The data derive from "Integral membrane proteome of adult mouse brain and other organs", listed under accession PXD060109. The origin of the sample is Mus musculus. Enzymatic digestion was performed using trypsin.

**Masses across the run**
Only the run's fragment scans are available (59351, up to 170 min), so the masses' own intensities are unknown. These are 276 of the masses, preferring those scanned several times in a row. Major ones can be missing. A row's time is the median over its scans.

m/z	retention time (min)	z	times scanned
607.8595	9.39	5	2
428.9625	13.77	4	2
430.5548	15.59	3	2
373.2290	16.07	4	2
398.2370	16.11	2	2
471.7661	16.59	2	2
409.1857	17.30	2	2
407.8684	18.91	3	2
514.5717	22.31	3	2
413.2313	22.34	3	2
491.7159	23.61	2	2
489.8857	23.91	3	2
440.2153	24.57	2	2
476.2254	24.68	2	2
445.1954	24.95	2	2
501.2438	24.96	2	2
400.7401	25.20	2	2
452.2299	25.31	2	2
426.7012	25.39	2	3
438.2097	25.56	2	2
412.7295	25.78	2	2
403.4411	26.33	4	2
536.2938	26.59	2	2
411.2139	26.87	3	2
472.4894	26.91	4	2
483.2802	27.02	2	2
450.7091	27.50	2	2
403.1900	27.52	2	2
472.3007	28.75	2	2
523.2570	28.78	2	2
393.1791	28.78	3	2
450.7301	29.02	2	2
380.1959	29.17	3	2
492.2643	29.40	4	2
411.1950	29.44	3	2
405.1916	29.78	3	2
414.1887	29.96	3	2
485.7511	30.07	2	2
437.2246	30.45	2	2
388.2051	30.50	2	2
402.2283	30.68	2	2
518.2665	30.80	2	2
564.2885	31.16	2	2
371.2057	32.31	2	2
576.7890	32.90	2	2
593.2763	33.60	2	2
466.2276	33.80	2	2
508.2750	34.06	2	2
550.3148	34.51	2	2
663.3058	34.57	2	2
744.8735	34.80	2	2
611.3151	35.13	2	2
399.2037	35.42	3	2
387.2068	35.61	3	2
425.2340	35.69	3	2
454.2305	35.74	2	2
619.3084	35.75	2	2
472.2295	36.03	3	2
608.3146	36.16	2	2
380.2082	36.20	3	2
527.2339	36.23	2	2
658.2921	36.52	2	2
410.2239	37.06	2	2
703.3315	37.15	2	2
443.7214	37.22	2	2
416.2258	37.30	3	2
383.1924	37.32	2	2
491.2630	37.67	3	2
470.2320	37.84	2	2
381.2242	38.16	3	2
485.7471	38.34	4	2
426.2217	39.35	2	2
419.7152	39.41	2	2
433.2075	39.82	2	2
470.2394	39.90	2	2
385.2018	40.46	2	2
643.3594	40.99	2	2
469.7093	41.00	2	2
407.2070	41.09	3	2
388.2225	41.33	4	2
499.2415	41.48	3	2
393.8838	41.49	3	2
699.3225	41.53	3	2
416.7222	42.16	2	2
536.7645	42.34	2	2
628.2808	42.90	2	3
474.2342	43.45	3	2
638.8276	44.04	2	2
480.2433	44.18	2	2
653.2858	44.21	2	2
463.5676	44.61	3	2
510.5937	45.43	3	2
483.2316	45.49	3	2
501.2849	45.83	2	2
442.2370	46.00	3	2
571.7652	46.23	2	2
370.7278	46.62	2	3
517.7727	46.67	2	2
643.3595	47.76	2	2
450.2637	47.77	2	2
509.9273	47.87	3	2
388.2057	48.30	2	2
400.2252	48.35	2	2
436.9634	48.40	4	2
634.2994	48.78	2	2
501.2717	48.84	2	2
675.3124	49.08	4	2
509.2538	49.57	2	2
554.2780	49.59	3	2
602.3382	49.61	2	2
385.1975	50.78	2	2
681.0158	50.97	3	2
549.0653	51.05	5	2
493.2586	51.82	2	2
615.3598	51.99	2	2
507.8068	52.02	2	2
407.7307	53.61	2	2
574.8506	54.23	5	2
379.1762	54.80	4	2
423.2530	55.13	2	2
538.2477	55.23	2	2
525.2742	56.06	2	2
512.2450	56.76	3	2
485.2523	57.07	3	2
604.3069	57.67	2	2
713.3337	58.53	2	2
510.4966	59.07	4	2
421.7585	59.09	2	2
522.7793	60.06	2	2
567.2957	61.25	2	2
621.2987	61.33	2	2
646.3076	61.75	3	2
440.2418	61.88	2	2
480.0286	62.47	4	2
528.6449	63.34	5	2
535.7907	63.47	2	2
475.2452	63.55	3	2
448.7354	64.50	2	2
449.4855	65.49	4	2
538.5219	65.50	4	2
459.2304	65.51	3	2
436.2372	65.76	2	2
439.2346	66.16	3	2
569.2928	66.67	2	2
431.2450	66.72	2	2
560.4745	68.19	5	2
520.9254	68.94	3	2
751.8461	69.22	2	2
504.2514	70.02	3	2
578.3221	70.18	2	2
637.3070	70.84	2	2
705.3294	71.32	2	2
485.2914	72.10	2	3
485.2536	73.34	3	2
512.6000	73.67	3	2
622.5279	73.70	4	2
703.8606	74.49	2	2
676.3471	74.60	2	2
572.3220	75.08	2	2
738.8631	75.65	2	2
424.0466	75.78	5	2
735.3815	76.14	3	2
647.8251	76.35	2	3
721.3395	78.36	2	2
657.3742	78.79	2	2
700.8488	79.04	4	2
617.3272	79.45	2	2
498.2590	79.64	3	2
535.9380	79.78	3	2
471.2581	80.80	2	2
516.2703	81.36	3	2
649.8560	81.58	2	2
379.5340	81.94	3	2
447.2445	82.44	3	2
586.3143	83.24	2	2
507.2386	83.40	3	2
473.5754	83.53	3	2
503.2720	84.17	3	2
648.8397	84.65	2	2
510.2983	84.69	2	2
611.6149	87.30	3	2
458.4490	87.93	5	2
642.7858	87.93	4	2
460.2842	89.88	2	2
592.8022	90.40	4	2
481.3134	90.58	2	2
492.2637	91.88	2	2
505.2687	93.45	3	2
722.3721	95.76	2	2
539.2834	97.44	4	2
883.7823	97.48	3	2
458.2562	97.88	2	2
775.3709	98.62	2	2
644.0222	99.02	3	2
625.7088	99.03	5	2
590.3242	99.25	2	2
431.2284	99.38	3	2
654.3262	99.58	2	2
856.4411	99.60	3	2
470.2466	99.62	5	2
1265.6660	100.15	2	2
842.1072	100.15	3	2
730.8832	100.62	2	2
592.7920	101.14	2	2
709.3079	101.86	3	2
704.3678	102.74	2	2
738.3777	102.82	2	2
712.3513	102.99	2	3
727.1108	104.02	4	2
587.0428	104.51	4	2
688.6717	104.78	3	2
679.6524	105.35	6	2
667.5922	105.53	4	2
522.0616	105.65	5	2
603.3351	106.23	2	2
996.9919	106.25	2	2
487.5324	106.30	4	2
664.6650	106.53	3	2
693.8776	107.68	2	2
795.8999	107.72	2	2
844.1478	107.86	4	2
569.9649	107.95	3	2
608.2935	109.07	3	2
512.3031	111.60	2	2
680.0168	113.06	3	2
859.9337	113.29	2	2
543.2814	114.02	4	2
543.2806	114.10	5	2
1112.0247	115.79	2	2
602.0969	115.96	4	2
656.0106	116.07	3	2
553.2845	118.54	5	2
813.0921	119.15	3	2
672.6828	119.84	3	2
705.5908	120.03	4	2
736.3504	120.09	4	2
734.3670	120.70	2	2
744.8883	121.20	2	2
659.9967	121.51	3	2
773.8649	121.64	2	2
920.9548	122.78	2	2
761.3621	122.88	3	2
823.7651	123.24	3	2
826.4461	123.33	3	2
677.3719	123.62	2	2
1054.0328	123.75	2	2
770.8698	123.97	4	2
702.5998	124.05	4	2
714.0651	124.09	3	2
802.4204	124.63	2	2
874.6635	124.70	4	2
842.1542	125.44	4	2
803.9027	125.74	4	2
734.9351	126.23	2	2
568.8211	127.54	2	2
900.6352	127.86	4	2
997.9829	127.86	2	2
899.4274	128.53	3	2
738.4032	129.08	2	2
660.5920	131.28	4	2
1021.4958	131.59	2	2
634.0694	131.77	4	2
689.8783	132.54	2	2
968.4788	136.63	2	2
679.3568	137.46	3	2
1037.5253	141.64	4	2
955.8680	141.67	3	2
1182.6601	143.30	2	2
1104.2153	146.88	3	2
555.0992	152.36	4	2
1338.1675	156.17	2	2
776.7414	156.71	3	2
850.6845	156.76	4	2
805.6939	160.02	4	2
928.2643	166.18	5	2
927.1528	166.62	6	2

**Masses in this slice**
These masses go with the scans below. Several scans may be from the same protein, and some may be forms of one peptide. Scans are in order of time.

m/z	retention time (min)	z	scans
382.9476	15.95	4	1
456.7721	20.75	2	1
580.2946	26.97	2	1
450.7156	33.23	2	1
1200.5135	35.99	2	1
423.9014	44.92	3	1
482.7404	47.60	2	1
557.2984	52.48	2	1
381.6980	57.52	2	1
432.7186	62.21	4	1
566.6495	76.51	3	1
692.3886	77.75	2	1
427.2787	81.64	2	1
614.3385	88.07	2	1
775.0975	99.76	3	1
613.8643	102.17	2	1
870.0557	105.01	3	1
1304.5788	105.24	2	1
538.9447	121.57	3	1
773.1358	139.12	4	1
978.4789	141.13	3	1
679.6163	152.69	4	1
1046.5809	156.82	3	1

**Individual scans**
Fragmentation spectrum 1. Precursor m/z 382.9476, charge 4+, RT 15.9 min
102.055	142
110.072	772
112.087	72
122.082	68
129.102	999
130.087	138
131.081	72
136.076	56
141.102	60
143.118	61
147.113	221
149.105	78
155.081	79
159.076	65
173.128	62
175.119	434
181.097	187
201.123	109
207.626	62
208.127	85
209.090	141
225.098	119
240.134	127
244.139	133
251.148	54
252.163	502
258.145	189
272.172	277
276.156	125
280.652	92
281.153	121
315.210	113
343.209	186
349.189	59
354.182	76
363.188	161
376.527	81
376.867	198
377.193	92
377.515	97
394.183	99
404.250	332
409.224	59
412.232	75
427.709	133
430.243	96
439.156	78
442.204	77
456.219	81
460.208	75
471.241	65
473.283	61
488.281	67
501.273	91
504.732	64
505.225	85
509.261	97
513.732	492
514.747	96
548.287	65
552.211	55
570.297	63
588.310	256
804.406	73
Peptide call: RSVSASHEGDVKEK (confidence 0.99)
Protein: Delta(14)-sterol reductase LBR (Lbr, Q3U9G9)
Assigned peaks: 147.113 = y1 | 276.156 = y2 | 404.250 = y3 | 252.163 = y4(2+) | 804.406 = y7 | 471.241 = y8(2+) | 244.139 = b2 | 343.209 = b3 | 430.243 = b4 | 501.273 = b5 | 588.310 = b6 | 363.188 = b7(2+) | 427.709 = b8(2+) | 456.219 = b9(2+) | 513.732 = b10(2+) | 129.102 = y1-H2O | 130.087 = y1-NH3 | 258.145 = y2-H2O | 412.232 = b4-H2O | 570.297 = b6-H2O | 354.182 = b7-H2O(2+) | 504.732 = b10-H2O(2+) | 505.225 = b10-NH3(2+) | 315.210 = a3 | 473.283 = a5 | 131.081 = internal SA-CO | 159.076 = internal SA | 225.098 = internal SH | 439.156 = internal HEGD | 102.055 = imm E | 110.072 = imm H | 112.087 = imm R-NH3

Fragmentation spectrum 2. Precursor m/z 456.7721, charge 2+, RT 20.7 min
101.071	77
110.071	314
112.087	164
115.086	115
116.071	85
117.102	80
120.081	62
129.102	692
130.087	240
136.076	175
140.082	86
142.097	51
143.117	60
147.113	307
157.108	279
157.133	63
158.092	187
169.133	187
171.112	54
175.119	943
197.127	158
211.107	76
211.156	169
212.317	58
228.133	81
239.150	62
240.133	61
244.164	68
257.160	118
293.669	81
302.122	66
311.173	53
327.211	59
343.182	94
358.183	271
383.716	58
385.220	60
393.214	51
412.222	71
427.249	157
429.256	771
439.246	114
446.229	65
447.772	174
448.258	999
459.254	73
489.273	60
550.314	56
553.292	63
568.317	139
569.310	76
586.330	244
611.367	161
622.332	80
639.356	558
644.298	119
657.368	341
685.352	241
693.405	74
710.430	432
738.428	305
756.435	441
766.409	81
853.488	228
Peptide call: RVAPGSAVR (confidence 0.99)
Protein: Phosphatidylinositol 4-kinase type 2-beta (Pi4k2b, Q8CBQ5)
Assigned peaks: 175.119 = y1 | 489.273 = y5 | 586.330 = y6 | 293.669 = y6(2+) | 657.368 = y7 | 756.435 = y8 | 327.211 = b3 | 568.317 = b6 | 639.356 = b7 | 738.428 = b8 | 157.108 = y1-H2O | 158.092 = y1-NH3 | 257.160 = y2-NH3 | 569.310 = y6-NH3 | 239.150 = b2-NH3 | 550.314 = b6-H2O | 622.332 = b7-NH3 | 311.173 = b7-H2O(2+) | 710.430 = a8 | 447.772 = parent-H2O(2+) | 448.258 = parent-NH3(2+) | 143.117 = internal VA-CO | 171.112 = internal VA | 112.087 = imm R-NH3

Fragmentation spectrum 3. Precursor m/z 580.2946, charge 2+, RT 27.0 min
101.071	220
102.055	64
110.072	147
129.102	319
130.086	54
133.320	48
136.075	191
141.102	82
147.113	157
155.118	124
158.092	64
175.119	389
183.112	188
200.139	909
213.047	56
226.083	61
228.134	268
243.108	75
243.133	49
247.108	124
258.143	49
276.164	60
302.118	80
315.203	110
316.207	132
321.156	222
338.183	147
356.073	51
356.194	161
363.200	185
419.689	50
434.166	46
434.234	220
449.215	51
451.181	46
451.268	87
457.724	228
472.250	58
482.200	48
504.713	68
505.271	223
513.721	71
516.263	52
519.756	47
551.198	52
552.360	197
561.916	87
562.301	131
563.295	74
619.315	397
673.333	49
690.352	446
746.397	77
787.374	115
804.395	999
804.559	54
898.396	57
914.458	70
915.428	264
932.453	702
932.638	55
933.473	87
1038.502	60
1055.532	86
Peptide call: NLQNANAASTR (confidence 0.99)
Protein: Interferon-gamma-inducible GTPase 10 (Gm12250, Q0GUM3)
Assigned peaks: 175.119 = y1 | 276.164 = y2 | 363.200 = y3 | 434.234 = y4 | 505.271 = y5 | 619.315 = y6 | 690.352 = y7 | 804.395 = y8 | 932.453 = y9 | 228.134 = b2 | 356.194 = b3 | 158.092 = y1-NH3 | 673.333 = y7-NH3 | 787.374 = y8-NH3 | 915.428 = y9-NH3 | 457.724 = y9-H2O(2+) | 338.183 = b3-H2O | 200.139 = a2 | 243.108 = internal QN | 101.071 = imm Q

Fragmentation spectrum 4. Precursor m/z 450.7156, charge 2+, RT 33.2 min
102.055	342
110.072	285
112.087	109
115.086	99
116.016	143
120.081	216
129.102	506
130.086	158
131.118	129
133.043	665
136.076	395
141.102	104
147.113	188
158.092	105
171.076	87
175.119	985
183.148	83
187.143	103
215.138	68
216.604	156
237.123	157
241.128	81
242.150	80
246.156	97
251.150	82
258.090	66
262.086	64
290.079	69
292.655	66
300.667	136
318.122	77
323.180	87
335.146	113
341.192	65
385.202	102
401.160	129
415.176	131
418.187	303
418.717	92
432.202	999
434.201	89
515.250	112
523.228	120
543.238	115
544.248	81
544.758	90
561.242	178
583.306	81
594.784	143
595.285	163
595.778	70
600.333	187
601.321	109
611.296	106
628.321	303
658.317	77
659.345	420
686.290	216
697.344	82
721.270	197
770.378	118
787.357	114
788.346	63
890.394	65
Peptide call: no peptide assigned
Several fragments fit a peptide of similar m/z: C[+57.0215]TRPIC[+57.0215]EPC[+57.0215]R (3+), giving 175.119 = y1 | 262.086 = b2 | 418.187 = b3 | 432.202 = y3 | 561.242 = y4 | 628.321 = b5 | 721.270 = y5

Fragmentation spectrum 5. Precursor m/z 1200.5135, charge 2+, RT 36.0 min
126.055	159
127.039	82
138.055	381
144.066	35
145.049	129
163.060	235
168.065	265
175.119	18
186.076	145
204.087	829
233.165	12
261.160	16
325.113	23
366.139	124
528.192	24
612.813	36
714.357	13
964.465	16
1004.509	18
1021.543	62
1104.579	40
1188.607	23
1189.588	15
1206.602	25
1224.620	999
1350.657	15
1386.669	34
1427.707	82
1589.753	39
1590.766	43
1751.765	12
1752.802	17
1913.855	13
Peptide call: no reliable match

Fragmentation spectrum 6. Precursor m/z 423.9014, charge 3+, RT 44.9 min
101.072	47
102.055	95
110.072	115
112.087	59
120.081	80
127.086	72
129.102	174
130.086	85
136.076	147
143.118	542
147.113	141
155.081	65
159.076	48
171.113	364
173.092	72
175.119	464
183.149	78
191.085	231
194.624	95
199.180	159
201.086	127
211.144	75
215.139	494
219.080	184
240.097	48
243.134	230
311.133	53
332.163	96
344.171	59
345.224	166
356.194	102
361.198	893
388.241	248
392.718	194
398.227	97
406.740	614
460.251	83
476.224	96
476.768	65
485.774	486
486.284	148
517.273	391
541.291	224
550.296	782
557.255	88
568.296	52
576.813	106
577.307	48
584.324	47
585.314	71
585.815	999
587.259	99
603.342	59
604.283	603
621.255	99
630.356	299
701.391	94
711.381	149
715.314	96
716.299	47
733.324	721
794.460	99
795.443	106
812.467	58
Peptide call: VAEGTPLVDGRR (confidence 0.99)
Protein: Delta(14)-sterol reductase LBR (Lbr, Q3U9G9)
Assigned peaks: 175.119 = y1 | 388.241 = y3 | 194.624 = y3(2+) | 812.467 = y7 | 406.740 = y7(2+) | 485.774 = y9(2+) | 550.296 = y10(2+) | 585.815 = y11(2+) | 171.113 = b2 | 243.134 = y4-H2O(2+) | 584.324 = y5-H2O | 585.314 = y5-NH3 | 794.460 = y7-H2O | 795.443 = y7-NH3 | 398.227 = y7-NH3(2+) | 476.768 = y9-H2O(2+) | 541.291 = y10-H2O(2+) | 576.813 = y11-H2O(2+) | 577.307 = y11-NH3(2+) | 143.118 = a2 | 159.076 = internal GT | 173.092 = internal AE-CO | 183.149 = internal PL-CO | 201.086 = internal AE | 211.144 = internal PL | 102.055 = imm E | 112.087 = imm R-NH3

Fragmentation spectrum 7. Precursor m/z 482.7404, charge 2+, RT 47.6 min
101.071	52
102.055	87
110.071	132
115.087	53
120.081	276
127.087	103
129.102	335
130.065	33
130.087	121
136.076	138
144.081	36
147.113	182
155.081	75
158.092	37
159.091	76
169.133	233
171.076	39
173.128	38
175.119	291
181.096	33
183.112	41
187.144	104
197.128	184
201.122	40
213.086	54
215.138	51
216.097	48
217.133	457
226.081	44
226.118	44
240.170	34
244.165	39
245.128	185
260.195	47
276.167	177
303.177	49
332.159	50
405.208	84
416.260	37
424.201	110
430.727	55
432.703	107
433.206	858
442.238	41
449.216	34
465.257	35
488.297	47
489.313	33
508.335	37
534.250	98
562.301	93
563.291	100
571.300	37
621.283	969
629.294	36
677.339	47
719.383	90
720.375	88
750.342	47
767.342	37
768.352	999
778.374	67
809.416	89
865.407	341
Peptide call: VPFSEETR (confidence 0.99)
Protein: Phosphatidylinositol 4-kinase type 2-beta (Pi4k2b, Q8CBQ5)
Assigned peaks: 175.119 = y1 | 276.167 = y2 | 405.208 = y3 | 534.250 = y4 | 621.283 = y5 | 768.352 = y6 | 865.407 = y7 | 433.206 = y7(2+) | 197.128 = b2 | 158.092 = y1-NH3 | 750.342 = y6-H2O | 424.201 = y7-H2O(2+) | 169.133 = a2 | 217.133 = internal PF-CO | 245.128 = internal PF | 332.159 = internal PFS | 102.055 = imm E | 120.081 = imm F

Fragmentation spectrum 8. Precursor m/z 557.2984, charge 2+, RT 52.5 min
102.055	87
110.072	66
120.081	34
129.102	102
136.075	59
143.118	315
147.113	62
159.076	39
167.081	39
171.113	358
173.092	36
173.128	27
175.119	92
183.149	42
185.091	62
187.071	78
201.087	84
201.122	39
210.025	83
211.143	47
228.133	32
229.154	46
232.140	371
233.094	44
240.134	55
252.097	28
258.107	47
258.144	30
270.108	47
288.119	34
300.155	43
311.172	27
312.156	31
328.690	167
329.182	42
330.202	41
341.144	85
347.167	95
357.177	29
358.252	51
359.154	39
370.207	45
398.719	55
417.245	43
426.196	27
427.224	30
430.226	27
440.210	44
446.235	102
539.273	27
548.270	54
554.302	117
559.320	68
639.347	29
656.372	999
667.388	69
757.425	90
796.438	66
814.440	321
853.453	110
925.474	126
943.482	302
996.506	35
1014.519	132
Relative to scan 6, the neutral mass is about 156.10 Da lighter. Recurring here: that scan's b2 and y1. Moved by the same mass, divided by the ion's charge: that scan's y3 to 232.140 (y2 here), y7 to 656.372 (y6 here), y7(2+) to 328.690 (y6(2+) here).
Peptide call: VAEGTPLVDGR (confidence 0.99)
Protein: Delta(14)-sterol reductase LBR (Lbr, Q3U9G9)
Assigned peaks: 175.119 = y1 | 232.140 = y2 | 347.167 = y3 | 446.235 = y4 | 559.320 = y5 | 656.372 = y6 | 328.690 = y6(2+) | 757.425 = y7 | 814.440 = y8 | 943.482 = y9 | 1014.519 = y10 | 171.113 = b2 | 300.155 = b3 | 357.177 = b4 | 639.347 = y6-NH3 | 370.207 = y7-H2O(2+) | 796.438 = y8-H2O | 398.719 = y8-H2O(2+) | 925.474 = y9-H2O | 996.506 = y10-H2O | 440.210 = b5-H2O | 143.118 = a2 | 329.182 = a4 | 159.076 = internal GT | 173.092 = internal AE-CO | 183.149 = internal PL-CO | 187.071 = internal EG | 201.087 = internal AE | 211.143 = internal PL | 258.107 = internal AEG | 270.108 = internal EGT-H2O | 288.119 = internal EGT | 359.154 = internal AEGT | 102.055 = imm E

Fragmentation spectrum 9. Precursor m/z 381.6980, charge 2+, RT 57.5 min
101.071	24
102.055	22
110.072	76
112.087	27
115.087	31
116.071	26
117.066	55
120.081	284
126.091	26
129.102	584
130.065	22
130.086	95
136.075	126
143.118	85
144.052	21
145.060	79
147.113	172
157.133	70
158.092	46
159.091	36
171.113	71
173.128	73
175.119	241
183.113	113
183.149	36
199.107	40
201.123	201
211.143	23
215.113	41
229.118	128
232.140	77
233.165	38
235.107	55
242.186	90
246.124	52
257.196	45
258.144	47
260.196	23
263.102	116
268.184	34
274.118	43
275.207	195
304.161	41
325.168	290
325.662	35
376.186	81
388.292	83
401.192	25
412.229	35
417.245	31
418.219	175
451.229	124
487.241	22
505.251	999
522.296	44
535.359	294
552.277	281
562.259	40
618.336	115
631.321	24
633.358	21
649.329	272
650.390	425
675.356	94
Peptide call: SGISWGR (confidence 0.99)
Protein: Bcl-2 homologous antagonist/killer (Bak1, O08734)
Assigned peaks: 175.119 = y1 | 232.140 = y2 | 418.219 = y3 | 505.251 = y4 | 618.336 = y5 | 675.356 = y6 | 145.060 = b2 | 258.144 = b3 | 158.092 = y1-NH3 | 215.113 = y2-NH3 | 401.192 = y3-NH3 | 487.241 = y4-H2O | 117.066 = a2 | 112.087 = imm R-NH3 | 159.091 = imm W

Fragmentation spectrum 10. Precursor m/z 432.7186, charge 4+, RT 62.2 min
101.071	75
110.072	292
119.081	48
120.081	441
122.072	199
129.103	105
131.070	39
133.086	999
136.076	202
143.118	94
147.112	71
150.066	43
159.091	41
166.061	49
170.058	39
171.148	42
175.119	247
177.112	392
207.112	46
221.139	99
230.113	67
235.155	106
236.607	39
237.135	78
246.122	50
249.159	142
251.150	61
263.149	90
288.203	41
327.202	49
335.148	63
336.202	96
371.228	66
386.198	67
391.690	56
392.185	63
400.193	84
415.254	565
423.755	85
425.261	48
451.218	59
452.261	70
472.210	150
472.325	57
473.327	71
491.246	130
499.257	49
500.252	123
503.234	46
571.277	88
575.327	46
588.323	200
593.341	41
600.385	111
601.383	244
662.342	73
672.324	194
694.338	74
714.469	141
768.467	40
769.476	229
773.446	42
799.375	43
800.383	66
Peptide call: VVHLGSSFTQTVHC[+57.0215]R (confidence 0.90)
Protein: Phosphatidylinositol 4-kinase type 2-beta (Pi4k2b, Q8CBQ5)
Assigned peaks: 175.119 = y1 | 335.148 = y2 | 472.210 = y3 | 236.607 = y3(2+) | 571.277 = y4 | 672.324 = y5 | 800.383 = y6 | 451.218 = y7(2+) | 336.202 = b3 | 593.341 = b6 | 391.690 = y6-H2O(2+) | 392.185 = y6-NH3(2+) | 575.327 = b6-H2O | 171.148 = a2 | 101.071 = imm Q | 110.072 = imm H | 120.081 = imm F

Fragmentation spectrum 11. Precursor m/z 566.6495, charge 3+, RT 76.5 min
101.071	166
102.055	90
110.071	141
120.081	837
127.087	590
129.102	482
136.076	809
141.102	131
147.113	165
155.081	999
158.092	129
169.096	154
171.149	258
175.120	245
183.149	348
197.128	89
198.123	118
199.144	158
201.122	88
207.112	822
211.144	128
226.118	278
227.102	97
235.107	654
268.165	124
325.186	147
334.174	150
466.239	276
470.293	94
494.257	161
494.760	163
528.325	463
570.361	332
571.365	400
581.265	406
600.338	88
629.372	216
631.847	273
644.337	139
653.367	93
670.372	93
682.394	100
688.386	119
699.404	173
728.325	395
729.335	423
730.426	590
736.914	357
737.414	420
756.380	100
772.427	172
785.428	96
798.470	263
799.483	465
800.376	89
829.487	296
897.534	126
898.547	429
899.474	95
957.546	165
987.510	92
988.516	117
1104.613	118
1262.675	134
Peptide call: GPAPLGTFQVTTPQRK (confidence 0.99)
Protein: Delta(14)-sterol reductase LBR (Lbr, Q3U9G9)
Assigned peaks: 147.113 = y1 | 528.325 = y4 | 629.372 = y5 | 730.426 = y6 | 829.487 = y7 | 957.546 = y8 | 1104.613 = y9 | 1262.675 = y11 | 631.847 = y11(2+) | 688.386 = y12(2+) | 736.914 = y13(2+) | 772.427 = y14(2+) | 155.081 = b2 | 226.118 = b3 | 129.102 = y1-H2O | 127.087 = a2 | 198.123 = a3 | 268.165 = internal PLG | 644.337 = internal PLGTFQ | 101.071 = imm Q | 120.081 = imm F | 737.414 = y13(2+) M+1
Another precursor seems to contribute: AYVVEPNLVK (2+), giving 235.107 = b2 | 334.174 = b3 | 570.361 = y5 | 699.404 = y6 | 798.470 = y7 | 897.534 = y8

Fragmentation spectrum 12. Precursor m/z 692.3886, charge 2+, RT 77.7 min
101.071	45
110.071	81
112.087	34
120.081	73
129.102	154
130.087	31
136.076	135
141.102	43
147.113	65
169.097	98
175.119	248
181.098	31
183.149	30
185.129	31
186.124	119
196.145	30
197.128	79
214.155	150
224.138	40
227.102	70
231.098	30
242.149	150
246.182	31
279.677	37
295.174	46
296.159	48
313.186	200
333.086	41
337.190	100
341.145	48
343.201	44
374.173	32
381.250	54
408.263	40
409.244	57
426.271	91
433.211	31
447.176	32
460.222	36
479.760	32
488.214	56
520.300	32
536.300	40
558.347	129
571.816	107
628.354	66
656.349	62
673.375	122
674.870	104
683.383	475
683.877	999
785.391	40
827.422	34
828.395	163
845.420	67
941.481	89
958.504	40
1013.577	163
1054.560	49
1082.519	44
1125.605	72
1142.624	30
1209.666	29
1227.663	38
Peptide call: QLALIGDDINRR (confidence 0.99)
Protein: Bcl-2 homologous antagonist/killer (Bak1, O08734)
Assigned peaks: 175.119 = y1 | 558.347 = y4 | 673.375 = y5 | 845.420 = y7 | 958.504 = y8 | 479.760 = y8(2+) | 536.300 = y9(2+) | 1142.624 = y10 | 571.816 = y10(2+) | 628.354 = y11(2+) | 242.149 = b2 | 313.186 = b3 | 426.271 = b4 | 1209.666 = b11 | 656.349 = y5-NH3 | 827.422 = y7-H2O | 828.395 = y7-NH3 | 941.481 = y8-NH3 | 1054.560 = y9-NH3 | 1125.605 = y10-NH3 | 224.138 = b2-H2O | 295.174 = b3-H2O | 296.159 = b3-NH3 | 408.263 = b4-H2O | 409.244 = b4-NH3 | 101.071 = a1 | 214.155 = a2 | 683.383 = parent-H2O(2+) | 683.877 = parent-NH3(2+) | 185.129 = internal LA | 112.087 = imm R-NH3

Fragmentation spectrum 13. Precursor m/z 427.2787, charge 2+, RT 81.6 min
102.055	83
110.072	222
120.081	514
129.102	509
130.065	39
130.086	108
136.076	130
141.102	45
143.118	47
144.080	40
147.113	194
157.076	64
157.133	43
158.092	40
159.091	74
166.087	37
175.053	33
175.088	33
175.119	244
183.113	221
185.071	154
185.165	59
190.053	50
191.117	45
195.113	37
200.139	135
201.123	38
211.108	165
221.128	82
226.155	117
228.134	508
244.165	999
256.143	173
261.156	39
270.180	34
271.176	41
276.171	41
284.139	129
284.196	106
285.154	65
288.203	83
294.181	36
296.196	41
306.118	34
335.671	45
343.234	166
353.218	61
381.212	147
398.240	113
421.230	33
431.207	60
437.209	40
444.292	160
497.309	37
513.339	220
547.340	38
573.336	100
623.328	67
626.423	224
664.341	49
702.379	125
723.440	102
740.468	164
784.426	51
Peptide call: LNLGIVPK (confidence 0.99)
Protein: Phosphatidylinositol 4-kinase type 2-beta (Pi4k2b, Q8CBQ5)
Assigned peaks: 147.113 = y1 | 244.165 = y2 | 343.234 = y3 | 513.339 = y5 | 626.423 = y6 | 740.468 = y7 | 228.134 = b2 | 398.240 = b4 | 129.102 = y1-H2O | 130.086 = y1-NH3 | 226.155 = y2-H2O | 723.440 = y7-NH3 | 211.108 = b2-NH3 | 381.212 = b4-NH3 | 200.139 = a2 | 270.180 = internal GIV | 284.196 = internal LGI | 285.154 = internal NLG

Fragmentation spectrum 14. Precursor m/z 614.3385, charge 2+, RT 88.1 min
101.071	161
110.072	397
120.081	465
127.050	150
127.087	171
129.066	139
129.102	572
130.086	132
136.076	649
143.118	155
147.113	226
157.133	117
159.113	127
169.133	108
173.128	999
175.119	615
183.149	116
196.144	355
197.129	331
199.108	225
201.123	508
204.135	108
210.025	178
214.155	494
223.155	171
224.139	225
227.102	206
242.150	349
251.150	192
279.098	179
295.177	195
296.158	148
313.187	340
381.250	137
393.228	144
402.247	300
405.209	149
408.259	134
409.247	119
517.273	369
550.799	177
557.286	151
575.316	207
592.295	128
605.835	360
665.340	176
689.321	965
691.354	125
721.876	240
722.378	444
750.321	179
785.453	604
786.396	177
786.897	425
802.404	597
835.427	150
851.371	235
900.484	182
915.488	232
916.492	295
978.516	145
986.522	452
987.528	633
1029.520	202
Relative to scan 12, this peptide measures about 156.10 Da lighter. The peaks in common include scan 12's b2, b3 and y1. Moved by the same mass: that scan's y4 to 402.247 (y3 here), y5 to 517.273 (y4 here), y7 to 689.321 (y6 here), y8 to 802.404 (y7 here), y10 to 986.522 (y9 here).
Peptide call: QLALIGDDINR (confidence 0.99)
Protein: Bcl-2 homologous antagonist/killer (Bak1, O08734)
Assigned peaks: 175.119 = y1 | 402.247 = y3 | 517.273 = y4 | 689.321 = y6 | 802.404 = y7 | 915.488 = y8 | 986.522 = y9 | 242.150 = b2 | 313.187 = b3 | 224.139 = b2-H2O | 295.177 = b3-H2O | 296.158 = b3-NH3 | 408.259 = b4-H2O | 409.247 = b4-NH3 | 101.071 = a1 | 214.155 = a2

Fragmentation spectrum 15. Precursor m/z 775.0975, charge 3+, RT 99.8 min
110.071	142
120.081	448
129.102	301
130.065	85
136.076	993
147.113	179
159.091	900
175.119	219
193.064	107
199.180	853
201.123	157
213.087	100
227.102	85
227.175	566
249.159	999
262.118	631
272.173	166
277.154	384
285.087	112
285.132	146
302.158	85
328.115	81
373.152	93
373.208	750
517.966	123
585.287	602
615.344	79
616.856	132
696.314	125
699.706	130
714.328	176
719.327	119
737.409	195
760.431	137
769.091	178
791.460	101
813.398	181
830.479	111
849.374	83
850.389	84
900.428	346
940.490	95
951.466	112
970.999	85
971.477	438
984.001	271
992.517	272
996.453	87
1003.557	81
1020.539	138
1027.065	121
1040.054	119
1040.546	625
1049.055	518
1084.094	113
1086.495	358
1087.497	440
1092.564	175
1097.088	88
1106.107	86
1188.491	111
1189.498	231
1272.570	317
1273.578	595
Peptide call: IILSTEDRYIVTQYSLRPR (confidence 0.90)
Protein: Delta(14)-sterol reductase LBR (Lbr, Q3U9G9)
Assigned peaks: 175.119 = y1 | 272.173 = y2 | 791.460 = y6 | 1020.539 = y8 | 616.856 = y10(2+) | 992.517 = y16(2+) | 1049.055 = y17(2+) | 699.706 = y17(3+) | 227.175 = b2 | 940.490 = y15-NH3(2+) | 984.001 = y16-NH3(2+) | 1040.054 = y17-H2O(2+) | 1040.546 = y17-NH3(2+) | 1097.088 = y18-NH3(2+) | 199.180 = a2 | 769.091 = parent-H2O(3+) | 136.076 = imm Y
Another precursor seems to contribute: YLWDASVEPDPEK (2+), giving 147.113 = y1 | 277.154 = b2 | 373.208 = y3 | 585.287 = y5 | 714.328 = y6 | 813.398 = y7 | 900.428 = y8 | 1086.495 = y10 | 1272.570 = y11 | 1273.578 = b11

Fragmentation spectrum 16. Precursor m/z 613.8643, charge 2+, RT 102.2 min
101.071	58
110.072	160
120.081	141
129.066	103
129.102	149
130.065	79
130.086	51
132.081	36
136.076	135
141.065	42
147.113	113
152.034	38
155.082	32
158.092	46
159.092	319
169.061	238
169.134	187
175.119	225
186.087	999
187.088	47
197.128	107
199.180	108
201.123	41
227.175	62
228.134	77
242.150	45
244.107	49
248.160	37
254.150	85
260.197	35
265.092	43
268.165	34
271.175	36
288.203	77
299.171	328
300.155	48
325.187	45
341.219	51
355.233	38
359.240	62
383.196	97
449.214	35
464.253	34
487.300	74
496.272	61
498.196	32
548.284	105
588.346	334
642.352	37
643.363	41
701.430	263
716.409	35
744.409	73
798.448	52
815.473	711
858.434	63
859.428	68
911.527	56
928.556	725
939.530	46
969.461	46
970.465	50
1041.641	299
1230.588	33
Peptide call: GQILNLTQALR (confidence 0.99)
Protein: Phosphatidylinositol 4-kinase type 2-beta (Pi4k2b, Q8CBQ5)
Assigned peaks: 175.119 = y1 | 288.203 = y2 | 359.240 = y3 | 487.300 = y4 | 588.346 = y5 | 701.430 = y6 | 815.473 = y7 | 928.556 = y8 | 1041.641 = y9 | 186.087 = b2 | 299.171 = b3 | 939.530 = b9 | 798.448 = y7-NH3 | 911.527 = y8-NH3 | 169.061 = b2-NH3 | 158.092 = a2 | 271.175 = a3 | 199.180 = internal IL-CO | 227.175 = internal IL | 228.134 = internal LN | 242.150 = internal QI | 341.219 = internal ILN | 355.233 = internal QIL | 101.071 = imm Q

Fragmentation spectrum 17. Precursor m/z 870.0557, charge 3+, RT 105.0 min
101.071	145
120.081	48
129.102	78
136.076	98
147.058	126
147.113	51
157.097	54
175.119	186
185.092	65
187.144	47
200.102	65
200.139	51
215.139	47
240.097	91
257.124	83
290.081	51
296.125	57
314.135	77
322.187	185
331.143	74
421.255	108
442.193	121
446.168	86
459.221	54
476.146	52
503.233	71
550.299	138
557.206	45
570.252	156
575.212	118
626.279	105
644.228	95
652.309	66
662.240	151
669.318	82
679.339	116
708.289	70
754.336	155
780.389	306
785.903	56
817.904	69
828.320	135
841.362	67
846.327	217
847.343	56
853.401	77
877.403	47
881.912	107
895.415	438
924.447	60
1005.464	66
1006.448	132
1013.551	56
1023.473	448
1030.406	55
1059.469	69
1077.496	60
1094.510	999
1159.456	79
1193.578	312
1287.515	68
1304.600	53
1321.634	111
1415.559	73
Peptide call: VGC[+71.0371]DESPSPSEQQVAQDTEEVFR (confidence 0.90)
Protein: Bcl-2 homologous antagonist/killer (Bak1, O08734)
Assigned peaks: 175.119 = y1 | 322.187 = y2 | 421.255 = y3 | 550.299 = y4 | 679.339 = y5 | 780.389 = y6 | 895.415 = y7 | 1023.473 = y8 | 1094.510 = y9 | 1193.578 = y10 | 1321.634 = y11 | 881.912 = y15(2+) | 157.097 = b2 | 331.143 = b3 | 446.168 = b4 | 575.212 = b5 | 662.240 = b6 | 846.327 = b8 | 1030.406 = b10 | 1159.456 = b11 | 1287.515 = b12 | 877.403 = y7-H2O | 1005.464 = y8-H2O | 1006.448 = y8-NH3 | 503.233 = y8-H2O(2+) | 1304.600 = y11-NH3 | 557.206 = b5-H2O | 644.228 = b6-H2O | 828.320 = b8-H2O | 129.102 = a2 | 185.092 = internal SP | 200.102 = internal AQ | 257.124 = internal QQ | 290.081 = internal C[+71.0371]D | 296.125 = internal ESP-H2O | 314.135 = internal ESP | 442.193 = internal PSEQ | 476.146 = internal GC[+71.0371]DE | 570.252 = internal PSEQQ | 626.279 = internal PSPSEQ | 669.318 = internal PSEQQV | 101.071 = imm Q | 120.081 = imm F

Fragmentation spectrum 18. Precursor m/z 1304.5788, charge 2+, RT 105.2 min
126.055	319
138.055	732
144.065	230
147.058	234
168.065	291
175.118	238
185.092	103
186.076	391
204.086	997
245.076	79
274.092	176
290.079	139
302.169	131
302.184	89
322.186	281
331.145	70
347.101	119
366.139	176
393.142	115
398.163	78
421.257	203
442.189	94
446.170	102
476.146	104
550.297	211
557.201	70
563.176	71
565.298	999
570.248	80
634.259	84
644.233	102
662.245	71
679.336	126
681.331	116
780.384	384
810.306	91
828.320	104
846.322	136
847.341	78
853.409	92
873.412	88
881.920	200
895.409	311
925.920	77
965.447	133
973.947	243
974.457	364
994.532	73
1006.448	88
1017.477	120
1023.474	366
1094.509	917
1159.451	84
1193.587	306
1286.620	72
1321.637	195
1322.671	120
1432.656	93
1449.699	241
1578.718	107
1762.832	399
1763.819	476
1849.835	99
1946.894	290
The same neutral mass as scan 17, at another charge and at about the same time. The peaks in common include scan 17's y5, y6, y7, y8, y9, y10, y11 and y15(2+).
Peptide call: VGC[+71.0371]DESPSPSEQQVAQDTEEVFR (confidence 0.70)
Protein: Bcl-2 homologous antagonist/killer (Bak1, O08734), if the peptide is right
Assigned peaks: 175.118 = y1 | 322.186 = y2 | 421.257 = y3 | 550.297 = y4 | 679.336 = y5 | 780.384 = y6 | 895.409 = y7 | 1023.474 = y8 | 1094.509 = y9 | 1193.587 = y10 | 1321.637 = y11 | 1449.699 = y12 | 1578.718 = y13 | 1762.832 = y15 | 881.920 = y15(2+) | 1849.835 = y16 | 1946.894 = y17 | 973.947 = y17(2+) | 1017.477 = y18(2+) | 331.145 = b3 | 446.170 = b4 | 662.245 = b6 | 846.322 = b8 | 1159.451 = b11 | 1006.448 = y8-NH3 | 1432.656 = y12-NH3 | 873.412 = y15-NH3(2+) | 965.447 = y17-NH3(2+) | 557.201 = b5-H2O | 644.233 = b6-H2O | 828.320 = b8-H2O | 185.092 = internal SP | 245.076 = internal DE | 290.079 = internal C[+71.0371]D | 347.101 = internal GC[+71.0371]D | 442.189 = internal PSEQ | 476.146 = internal GC[+71.0371]DE | 570.248 = internal PSEQQ | 974.457 = y17(2+) M+1

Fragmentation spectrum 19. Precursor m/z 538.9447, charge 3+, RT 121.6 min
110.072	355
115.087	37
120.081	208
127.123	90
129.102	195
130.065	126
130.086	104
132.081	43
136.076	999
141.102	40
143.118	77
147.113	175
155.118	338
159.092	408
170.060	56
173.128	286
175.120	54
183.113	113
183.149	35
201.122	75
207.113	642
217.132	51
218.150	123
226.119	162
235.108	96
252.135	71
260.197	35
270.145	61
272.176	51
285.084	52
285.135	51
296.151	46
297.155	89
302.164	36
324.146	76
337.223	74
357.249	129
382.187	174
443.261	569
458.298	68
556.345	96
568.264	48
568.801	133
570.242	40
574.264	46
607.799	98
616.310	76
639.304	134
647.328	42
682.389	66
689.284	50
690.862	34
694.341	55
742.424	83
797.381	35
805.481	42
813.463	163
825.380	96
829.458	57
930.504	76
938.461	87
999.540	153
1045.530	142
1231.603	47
Peptide call: AYPFHWAWLPQAK (confidence 0.99)
Protein: Phosphatidylinositol 4-kinase type 2-beta (Pi4k2b, Q8CBQ5)
Assigned peaks: 147.113 = y1 | 218.150 = y2 | 443.261 = y4 | 556.345 = y5 | 742.424 = y6 | 813.463 = y7 | 999.540 = y8 | 568.801 = y9(2+) | 690.862 = y11(2+) | 235.108 = b2 | 129.102 = y1-H2O | 130.086 = y1-NH3 | 201.122 = y2-NH3 | 207.113 = a2 | 226.119 = internal PQ | 285.135 = internal FH | 296.151 = internal HW-CO | 297.155 = internal PQA | 324.146 = internal HW | 382.187 = internal PFH | 568.264 = internal PFHW | 639.304 = internal PFHWA | 825.380 = internal PFHWAW | 110.072 = imm H | 120.081 = imm F | 136.076 = imm Y | 159.092 = imm W

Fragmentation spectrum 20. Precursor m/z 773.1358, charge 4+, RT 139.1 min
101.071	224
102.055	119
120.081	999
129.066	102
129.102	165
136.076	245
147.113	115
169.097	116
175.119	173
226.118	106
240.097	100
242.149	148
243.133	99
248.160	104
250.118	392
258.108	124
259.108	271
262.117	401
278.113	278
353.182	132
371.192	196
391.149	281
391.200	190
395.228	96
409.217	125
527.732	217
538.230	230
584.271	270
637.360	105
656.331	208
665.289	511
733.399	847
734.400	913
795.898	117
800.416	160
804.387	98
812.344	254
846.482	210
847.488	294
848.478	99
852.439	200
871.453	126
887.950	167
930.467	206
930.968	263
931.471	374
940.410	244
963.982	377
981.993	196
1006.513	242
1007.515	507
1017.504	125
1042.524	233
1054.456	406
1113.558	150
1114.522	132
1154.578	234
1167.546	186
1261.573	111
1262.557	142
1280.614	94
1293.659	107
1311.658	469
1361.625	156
Peptide call: RYDTEFQNLLEQLQPTAGNAYELFTK (confidence 0.99)
Protein: Bcl-2 homologous antagonist/killer (Bak1, O08734)
Assigned peaks: 147.113 = y1 | 248.160 = y2 | 395.228 = y3 | 637.360 = y5 | 800.416 = y6 | 871.453 = y7 | 1042.524 = y9 | 1113.558 = y10 | 1311.658 = y12 | 656.331 = y12(2+) | 665.289 = b5 | 940.410 = b7 | 1054.456 = b8 | 527.732 = b8(2+) | 1167.546 = b9 | 584.271 = b9(2+) | 1280.614 = b10 | 129.102 = y1-H2O | 1293.659 = y12-H2O | 353.182 = internal LEQ-H2O | 371.192 = internal LEQ | 101.071 = imm Q | 102.055 = imm E | 120.081 = imm F | 136.076 = imm Y

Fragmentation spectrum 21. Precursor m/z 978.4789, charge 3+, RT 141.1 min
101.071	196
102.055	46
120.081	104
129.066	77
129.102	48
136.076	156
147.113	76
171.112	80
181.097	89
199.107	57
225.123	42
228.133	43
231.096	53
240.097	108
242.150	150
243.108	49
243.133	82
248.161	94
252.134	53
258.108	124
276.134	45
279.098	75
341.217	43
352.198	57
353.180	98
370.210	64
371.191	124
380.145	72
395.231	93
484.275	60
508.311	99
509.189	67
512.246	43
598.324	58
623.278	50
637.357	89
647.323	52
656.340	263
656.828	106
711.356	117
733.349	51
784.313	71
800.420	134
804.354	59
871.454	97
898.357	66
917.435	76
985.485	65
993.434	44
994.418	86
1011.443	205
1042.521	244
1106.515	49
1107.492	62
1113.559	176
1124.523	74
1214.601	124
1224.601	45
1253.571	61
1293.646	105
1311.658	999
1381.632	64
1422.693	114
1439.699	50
Relative to scan 20, this peptide measures about 156.10 Da lighter. The peaks in common include scan 20's y3, y5, y6, y7, y9, y10, y12 and y12(2+). Moved by the same mass: scan 20's b5 to 509.189 (b4 here), b7 to 784.313 (b6 here), b8 to 898.357 (b7 here), b9 to 1011.443 (b8 here), b10 to 1124.523 (b9 here).
Peptide call: YDTEFQNLLEQLQPTAGNAYELFTK (confidence 0.99)
Protein: Bcl-2 homologous antagonist/killer (Bak1, O08734)
Assigned peaks: 147.113 = y1 | 248.161 = y2 | 395.231 = y3 | 508.311 = y4 | 637.357 = y5 | 800.420 = y6 | 871.454 = y7 | 1042.521 = y9 | 1113.559 = y10 | 1214.601 = y11 | 1311.658 = y12 | 656.340 = y12(2+) | 279.098 = b2 | 380.145 = b3 | 509.189 = b4 | 784.313 = b6 | 898.357 = b7 | 1011.443 = b8 | 1124.523 = b9 | 1253.571 = b10 | 1381.632 = b11 | 129.102 = y1-H2O | 1293.646 = y12-H2O | 647.323 = y12-H2O(2+) | 1422.693 = y13-NH3 | 711.356 = y13-H2O(2+) | 993.434 = b8-H2O | 994.418 = b8-NH3 | 1106.515 = b9-H2O | 1107.492 = b9-NH3 | 129.066 = internal AG | 171.112 = internal PT-CO | 181.097 = internal PT-H2O | 199.107 = internal PT | 225.123 = internal LE-H2O | 228.133 = internal NL | 231.096 = internal TE | 240.097 = internal EQ-H2O | 242.150 = internal QL | 243.108 = internal QN | 243.133 = internal LE | 258.108 = internal EQ | 276.134 = internal FQ | 341.217 = internal NLL | 353.180 = internal LEQ-H2O | 370.210 = internal QLQ | 371.191 = internal LEQ | 484.275 = internal LLEQ | 512.246 = internal PTAGNA | 101.071 = imm Q | 102.055 = imm E | 120.081 = imm F | 136.076 = imm Y

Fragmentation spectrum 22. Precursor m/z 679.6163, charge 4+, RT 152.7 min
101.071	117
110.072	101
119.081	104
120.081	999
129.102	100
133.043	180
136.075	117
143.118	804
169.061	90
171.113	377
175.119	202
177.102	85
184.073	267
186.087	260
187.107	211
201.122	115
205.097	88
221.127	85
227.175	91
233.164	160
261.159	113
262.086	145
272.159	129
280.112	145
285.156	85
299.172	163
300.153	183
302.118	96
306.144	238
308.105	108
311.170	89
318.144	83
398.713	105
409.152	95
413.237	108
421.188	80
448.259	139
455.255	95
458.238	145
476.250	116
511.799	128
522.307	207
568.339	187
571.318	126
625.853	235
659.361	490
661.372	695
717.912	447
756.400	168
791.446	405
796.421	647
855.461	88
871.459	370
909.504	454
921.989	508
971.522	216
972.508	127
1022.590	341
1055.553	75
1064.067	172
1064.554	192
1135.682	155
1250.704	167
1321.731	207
Peptide call: GLTGFLGQVTC[+57.0215]FLADIILHHYIAR (confidence 0.99)
Protein: Bcl-2 homologous antagonist/killer (Bak1, O08734)
Assigned peaks: 175.119 = y1 | 522.307 = y4 | 659.361 = y5 | 796.421 = y6 | 398.713 = y6(2+) | 909.504 = y7 | 455.255 = y7(2+) | 1022.590 = y8 | 511.799 = y8(2+) | 1135.682 = y9 | 568.339 = y9(2+) | 1250.704 = y10 | 625.853 = y10(2+) | 1321.731 = y11 | 661.372 = y11(2+) | 717.912 = y12(2+) | 791.446 = y13(2+) | 871.459 = y14(2+) | 921.989 = y15(2+) | 971.522 = y16(2+) | 1064.067 = y18(2+) | 171.113 = b2 | 272.159 = b3 | 476.250 = b5 | 1055.553 = y18-NH3(2+) | 311.170 = b4-H2O | 458.238 = b5-H2O | 571.318 = b6-H2O | 756.400 = b8-H2O | 143.118 = a2 | 177.102 = internal GF-CO | 186.087 = internal GQ | 201.122 = internal VT | 205.097 = internal GF | 227.175 = internal II | 233.164 = internal FL-CO | 261.159 = internal FL | 262.086 = internal TC[+57.0215] | 280.112 = internal C[+57.0215]F-CO | 285.156 = internal GQV | 299.172 = internal LGQ | 300.153 = internal LAD | 306.144 = internal TGF | 308.105 = internal C[+57.0215]F | 409.152 = internal TC[+57.0215]F | 413.237 = internal LADI | 421.188 = internal C[+57.0215]FL | 101.071 = imm Q | 110.072 = imm H | 120.081 = imm F | 133.043 = imm C(cam) | 136.075 = imm Y

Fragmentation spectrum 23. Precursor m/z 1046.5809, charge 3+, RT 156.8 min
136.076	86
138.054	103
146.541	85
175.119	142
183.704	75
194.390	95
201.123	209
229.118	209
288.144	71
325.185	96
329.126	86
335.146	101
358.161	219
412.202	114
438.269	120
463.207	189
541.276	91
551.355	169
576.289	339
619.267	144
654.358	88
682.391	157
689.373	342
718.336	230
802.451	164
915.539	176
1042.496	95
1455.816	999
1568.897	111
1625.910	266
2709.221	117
Peptide call: DLEFGGVPGAVLIMLGLPAC[+57.0215]VLLLLLQC[+57.0215]R (confidence 0.99)
Protein: Delta(14)-sterol reductase LBR (Lbr, Q3U9G9)
Assigned peaks: 175.119 = y1 | 335.146 = y2 | 463.207 = y3 | 576.289 = y4 | 689.373 = y5 | 802.451 = y6 | 915.539 = y7 | 1455.816 = y12 | 1568.897 = y13 | 1625.910 = y14 | 229.118 = b2 | 358.161 = b3 | 619.267 = b6 | 718.336 = b7 | 201.123 = a2 | 325.185 = internal VPGA | 329.126 = internal PAC[+57.0215] | 438.269 = internal PGAVL | 541.276 = internal PAC[+57.0215]VL | 551.355 = internal PGAVLI | 654.358 = internal PAC[+57.0215]VLL

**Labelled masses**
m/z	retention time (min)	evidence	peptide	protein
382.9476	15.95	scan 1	RSVSASHEGDVKEK	Lbr
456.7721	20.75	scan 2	RVAPGSAVR	Pi4k2b
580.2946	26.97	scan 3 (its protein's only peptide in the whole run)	NLQNANAASTR	Gm12250 (rests on one peptide)
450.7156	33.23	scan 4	no label	-
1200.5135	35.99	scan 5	no label	-
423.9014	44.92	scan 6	VAEGTPLVDGRR	Lbr
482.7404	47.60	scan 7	VPFSEETR	Pi4k2b
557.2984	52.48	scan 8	VAEGTPLVDGR	Lbr
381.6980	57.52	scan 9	SGISWGR	Bak1
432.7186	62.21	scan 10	VVHLGSSFTQTVHC[+57.0215]R	Pi4k2b
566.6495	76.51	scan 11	GPAPLGTFQVTTPQRK	Lbr
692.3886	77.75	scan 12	QLALIGDDINRR	Bak1
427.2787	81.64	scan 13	LNLGIVPK	Pi4k2b
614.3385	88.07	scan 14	QLALIGDDINR	Bak1
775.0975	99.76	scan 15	IILSTEDRYIVTQYSLRPR	Lbr
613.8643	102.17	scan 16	GQILNLTQALR	Pi4k2b
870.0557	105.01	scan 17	VGC[+71.0371]DESPSPSEQQVAQDTEEVFR	Bak1
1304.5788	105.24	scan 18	VGC[+71.0371]DESPSPSEQQVAQDTEEVFR (uncertain)	Bak1, if the peptide is right
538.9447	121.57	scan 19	AYPFHWAWLPQAK	Pi4k2b
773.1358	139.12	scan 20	RYDTEFQNLLEQLQPTAGNAYELFTK	Bak1
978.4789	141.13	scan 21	YDTEFQNLLEQLQPTAGNAYELFTK	Bak1
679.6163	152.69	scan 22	GLTGFLGQVTC[+57.0215]FLADIILHHYIAR	Bak1
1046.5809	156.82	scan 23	DLEFGGVPGAVLIMLGLPAC[+57.0215]VLLLLLQC[+57.0215]R	Lbr

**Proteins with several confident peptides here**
- Scans 1, 6, 8, 11, 15 and 23: 6 peptides of Delta(14)-sterol reductase LBR (Lbr, Q3U9G9). These scans cover residues 100-113, 163-181, 201-245 and 291-302 of its 626 residues.
- Scans 2, 7, 10, 13, 16 and 19: 6 peptides of Phosphatidylinositol 4-kinase type 2-beta (Pi4k2b, Q8CBQ5). These scans cover residues 32-40, 187-194, 347-367, 411-421 and 448-462 of its 469 residues.
- Scans 9, 12, 14, 17, 20, 21 and 22: 7 peptides of Bcl-2 homologous antagonist/killer (Bak1, O08734). These scans cover residues 12-34, 75-111, 119-125 and 144-167 of its 209 residues. Scan 18 may belong here too.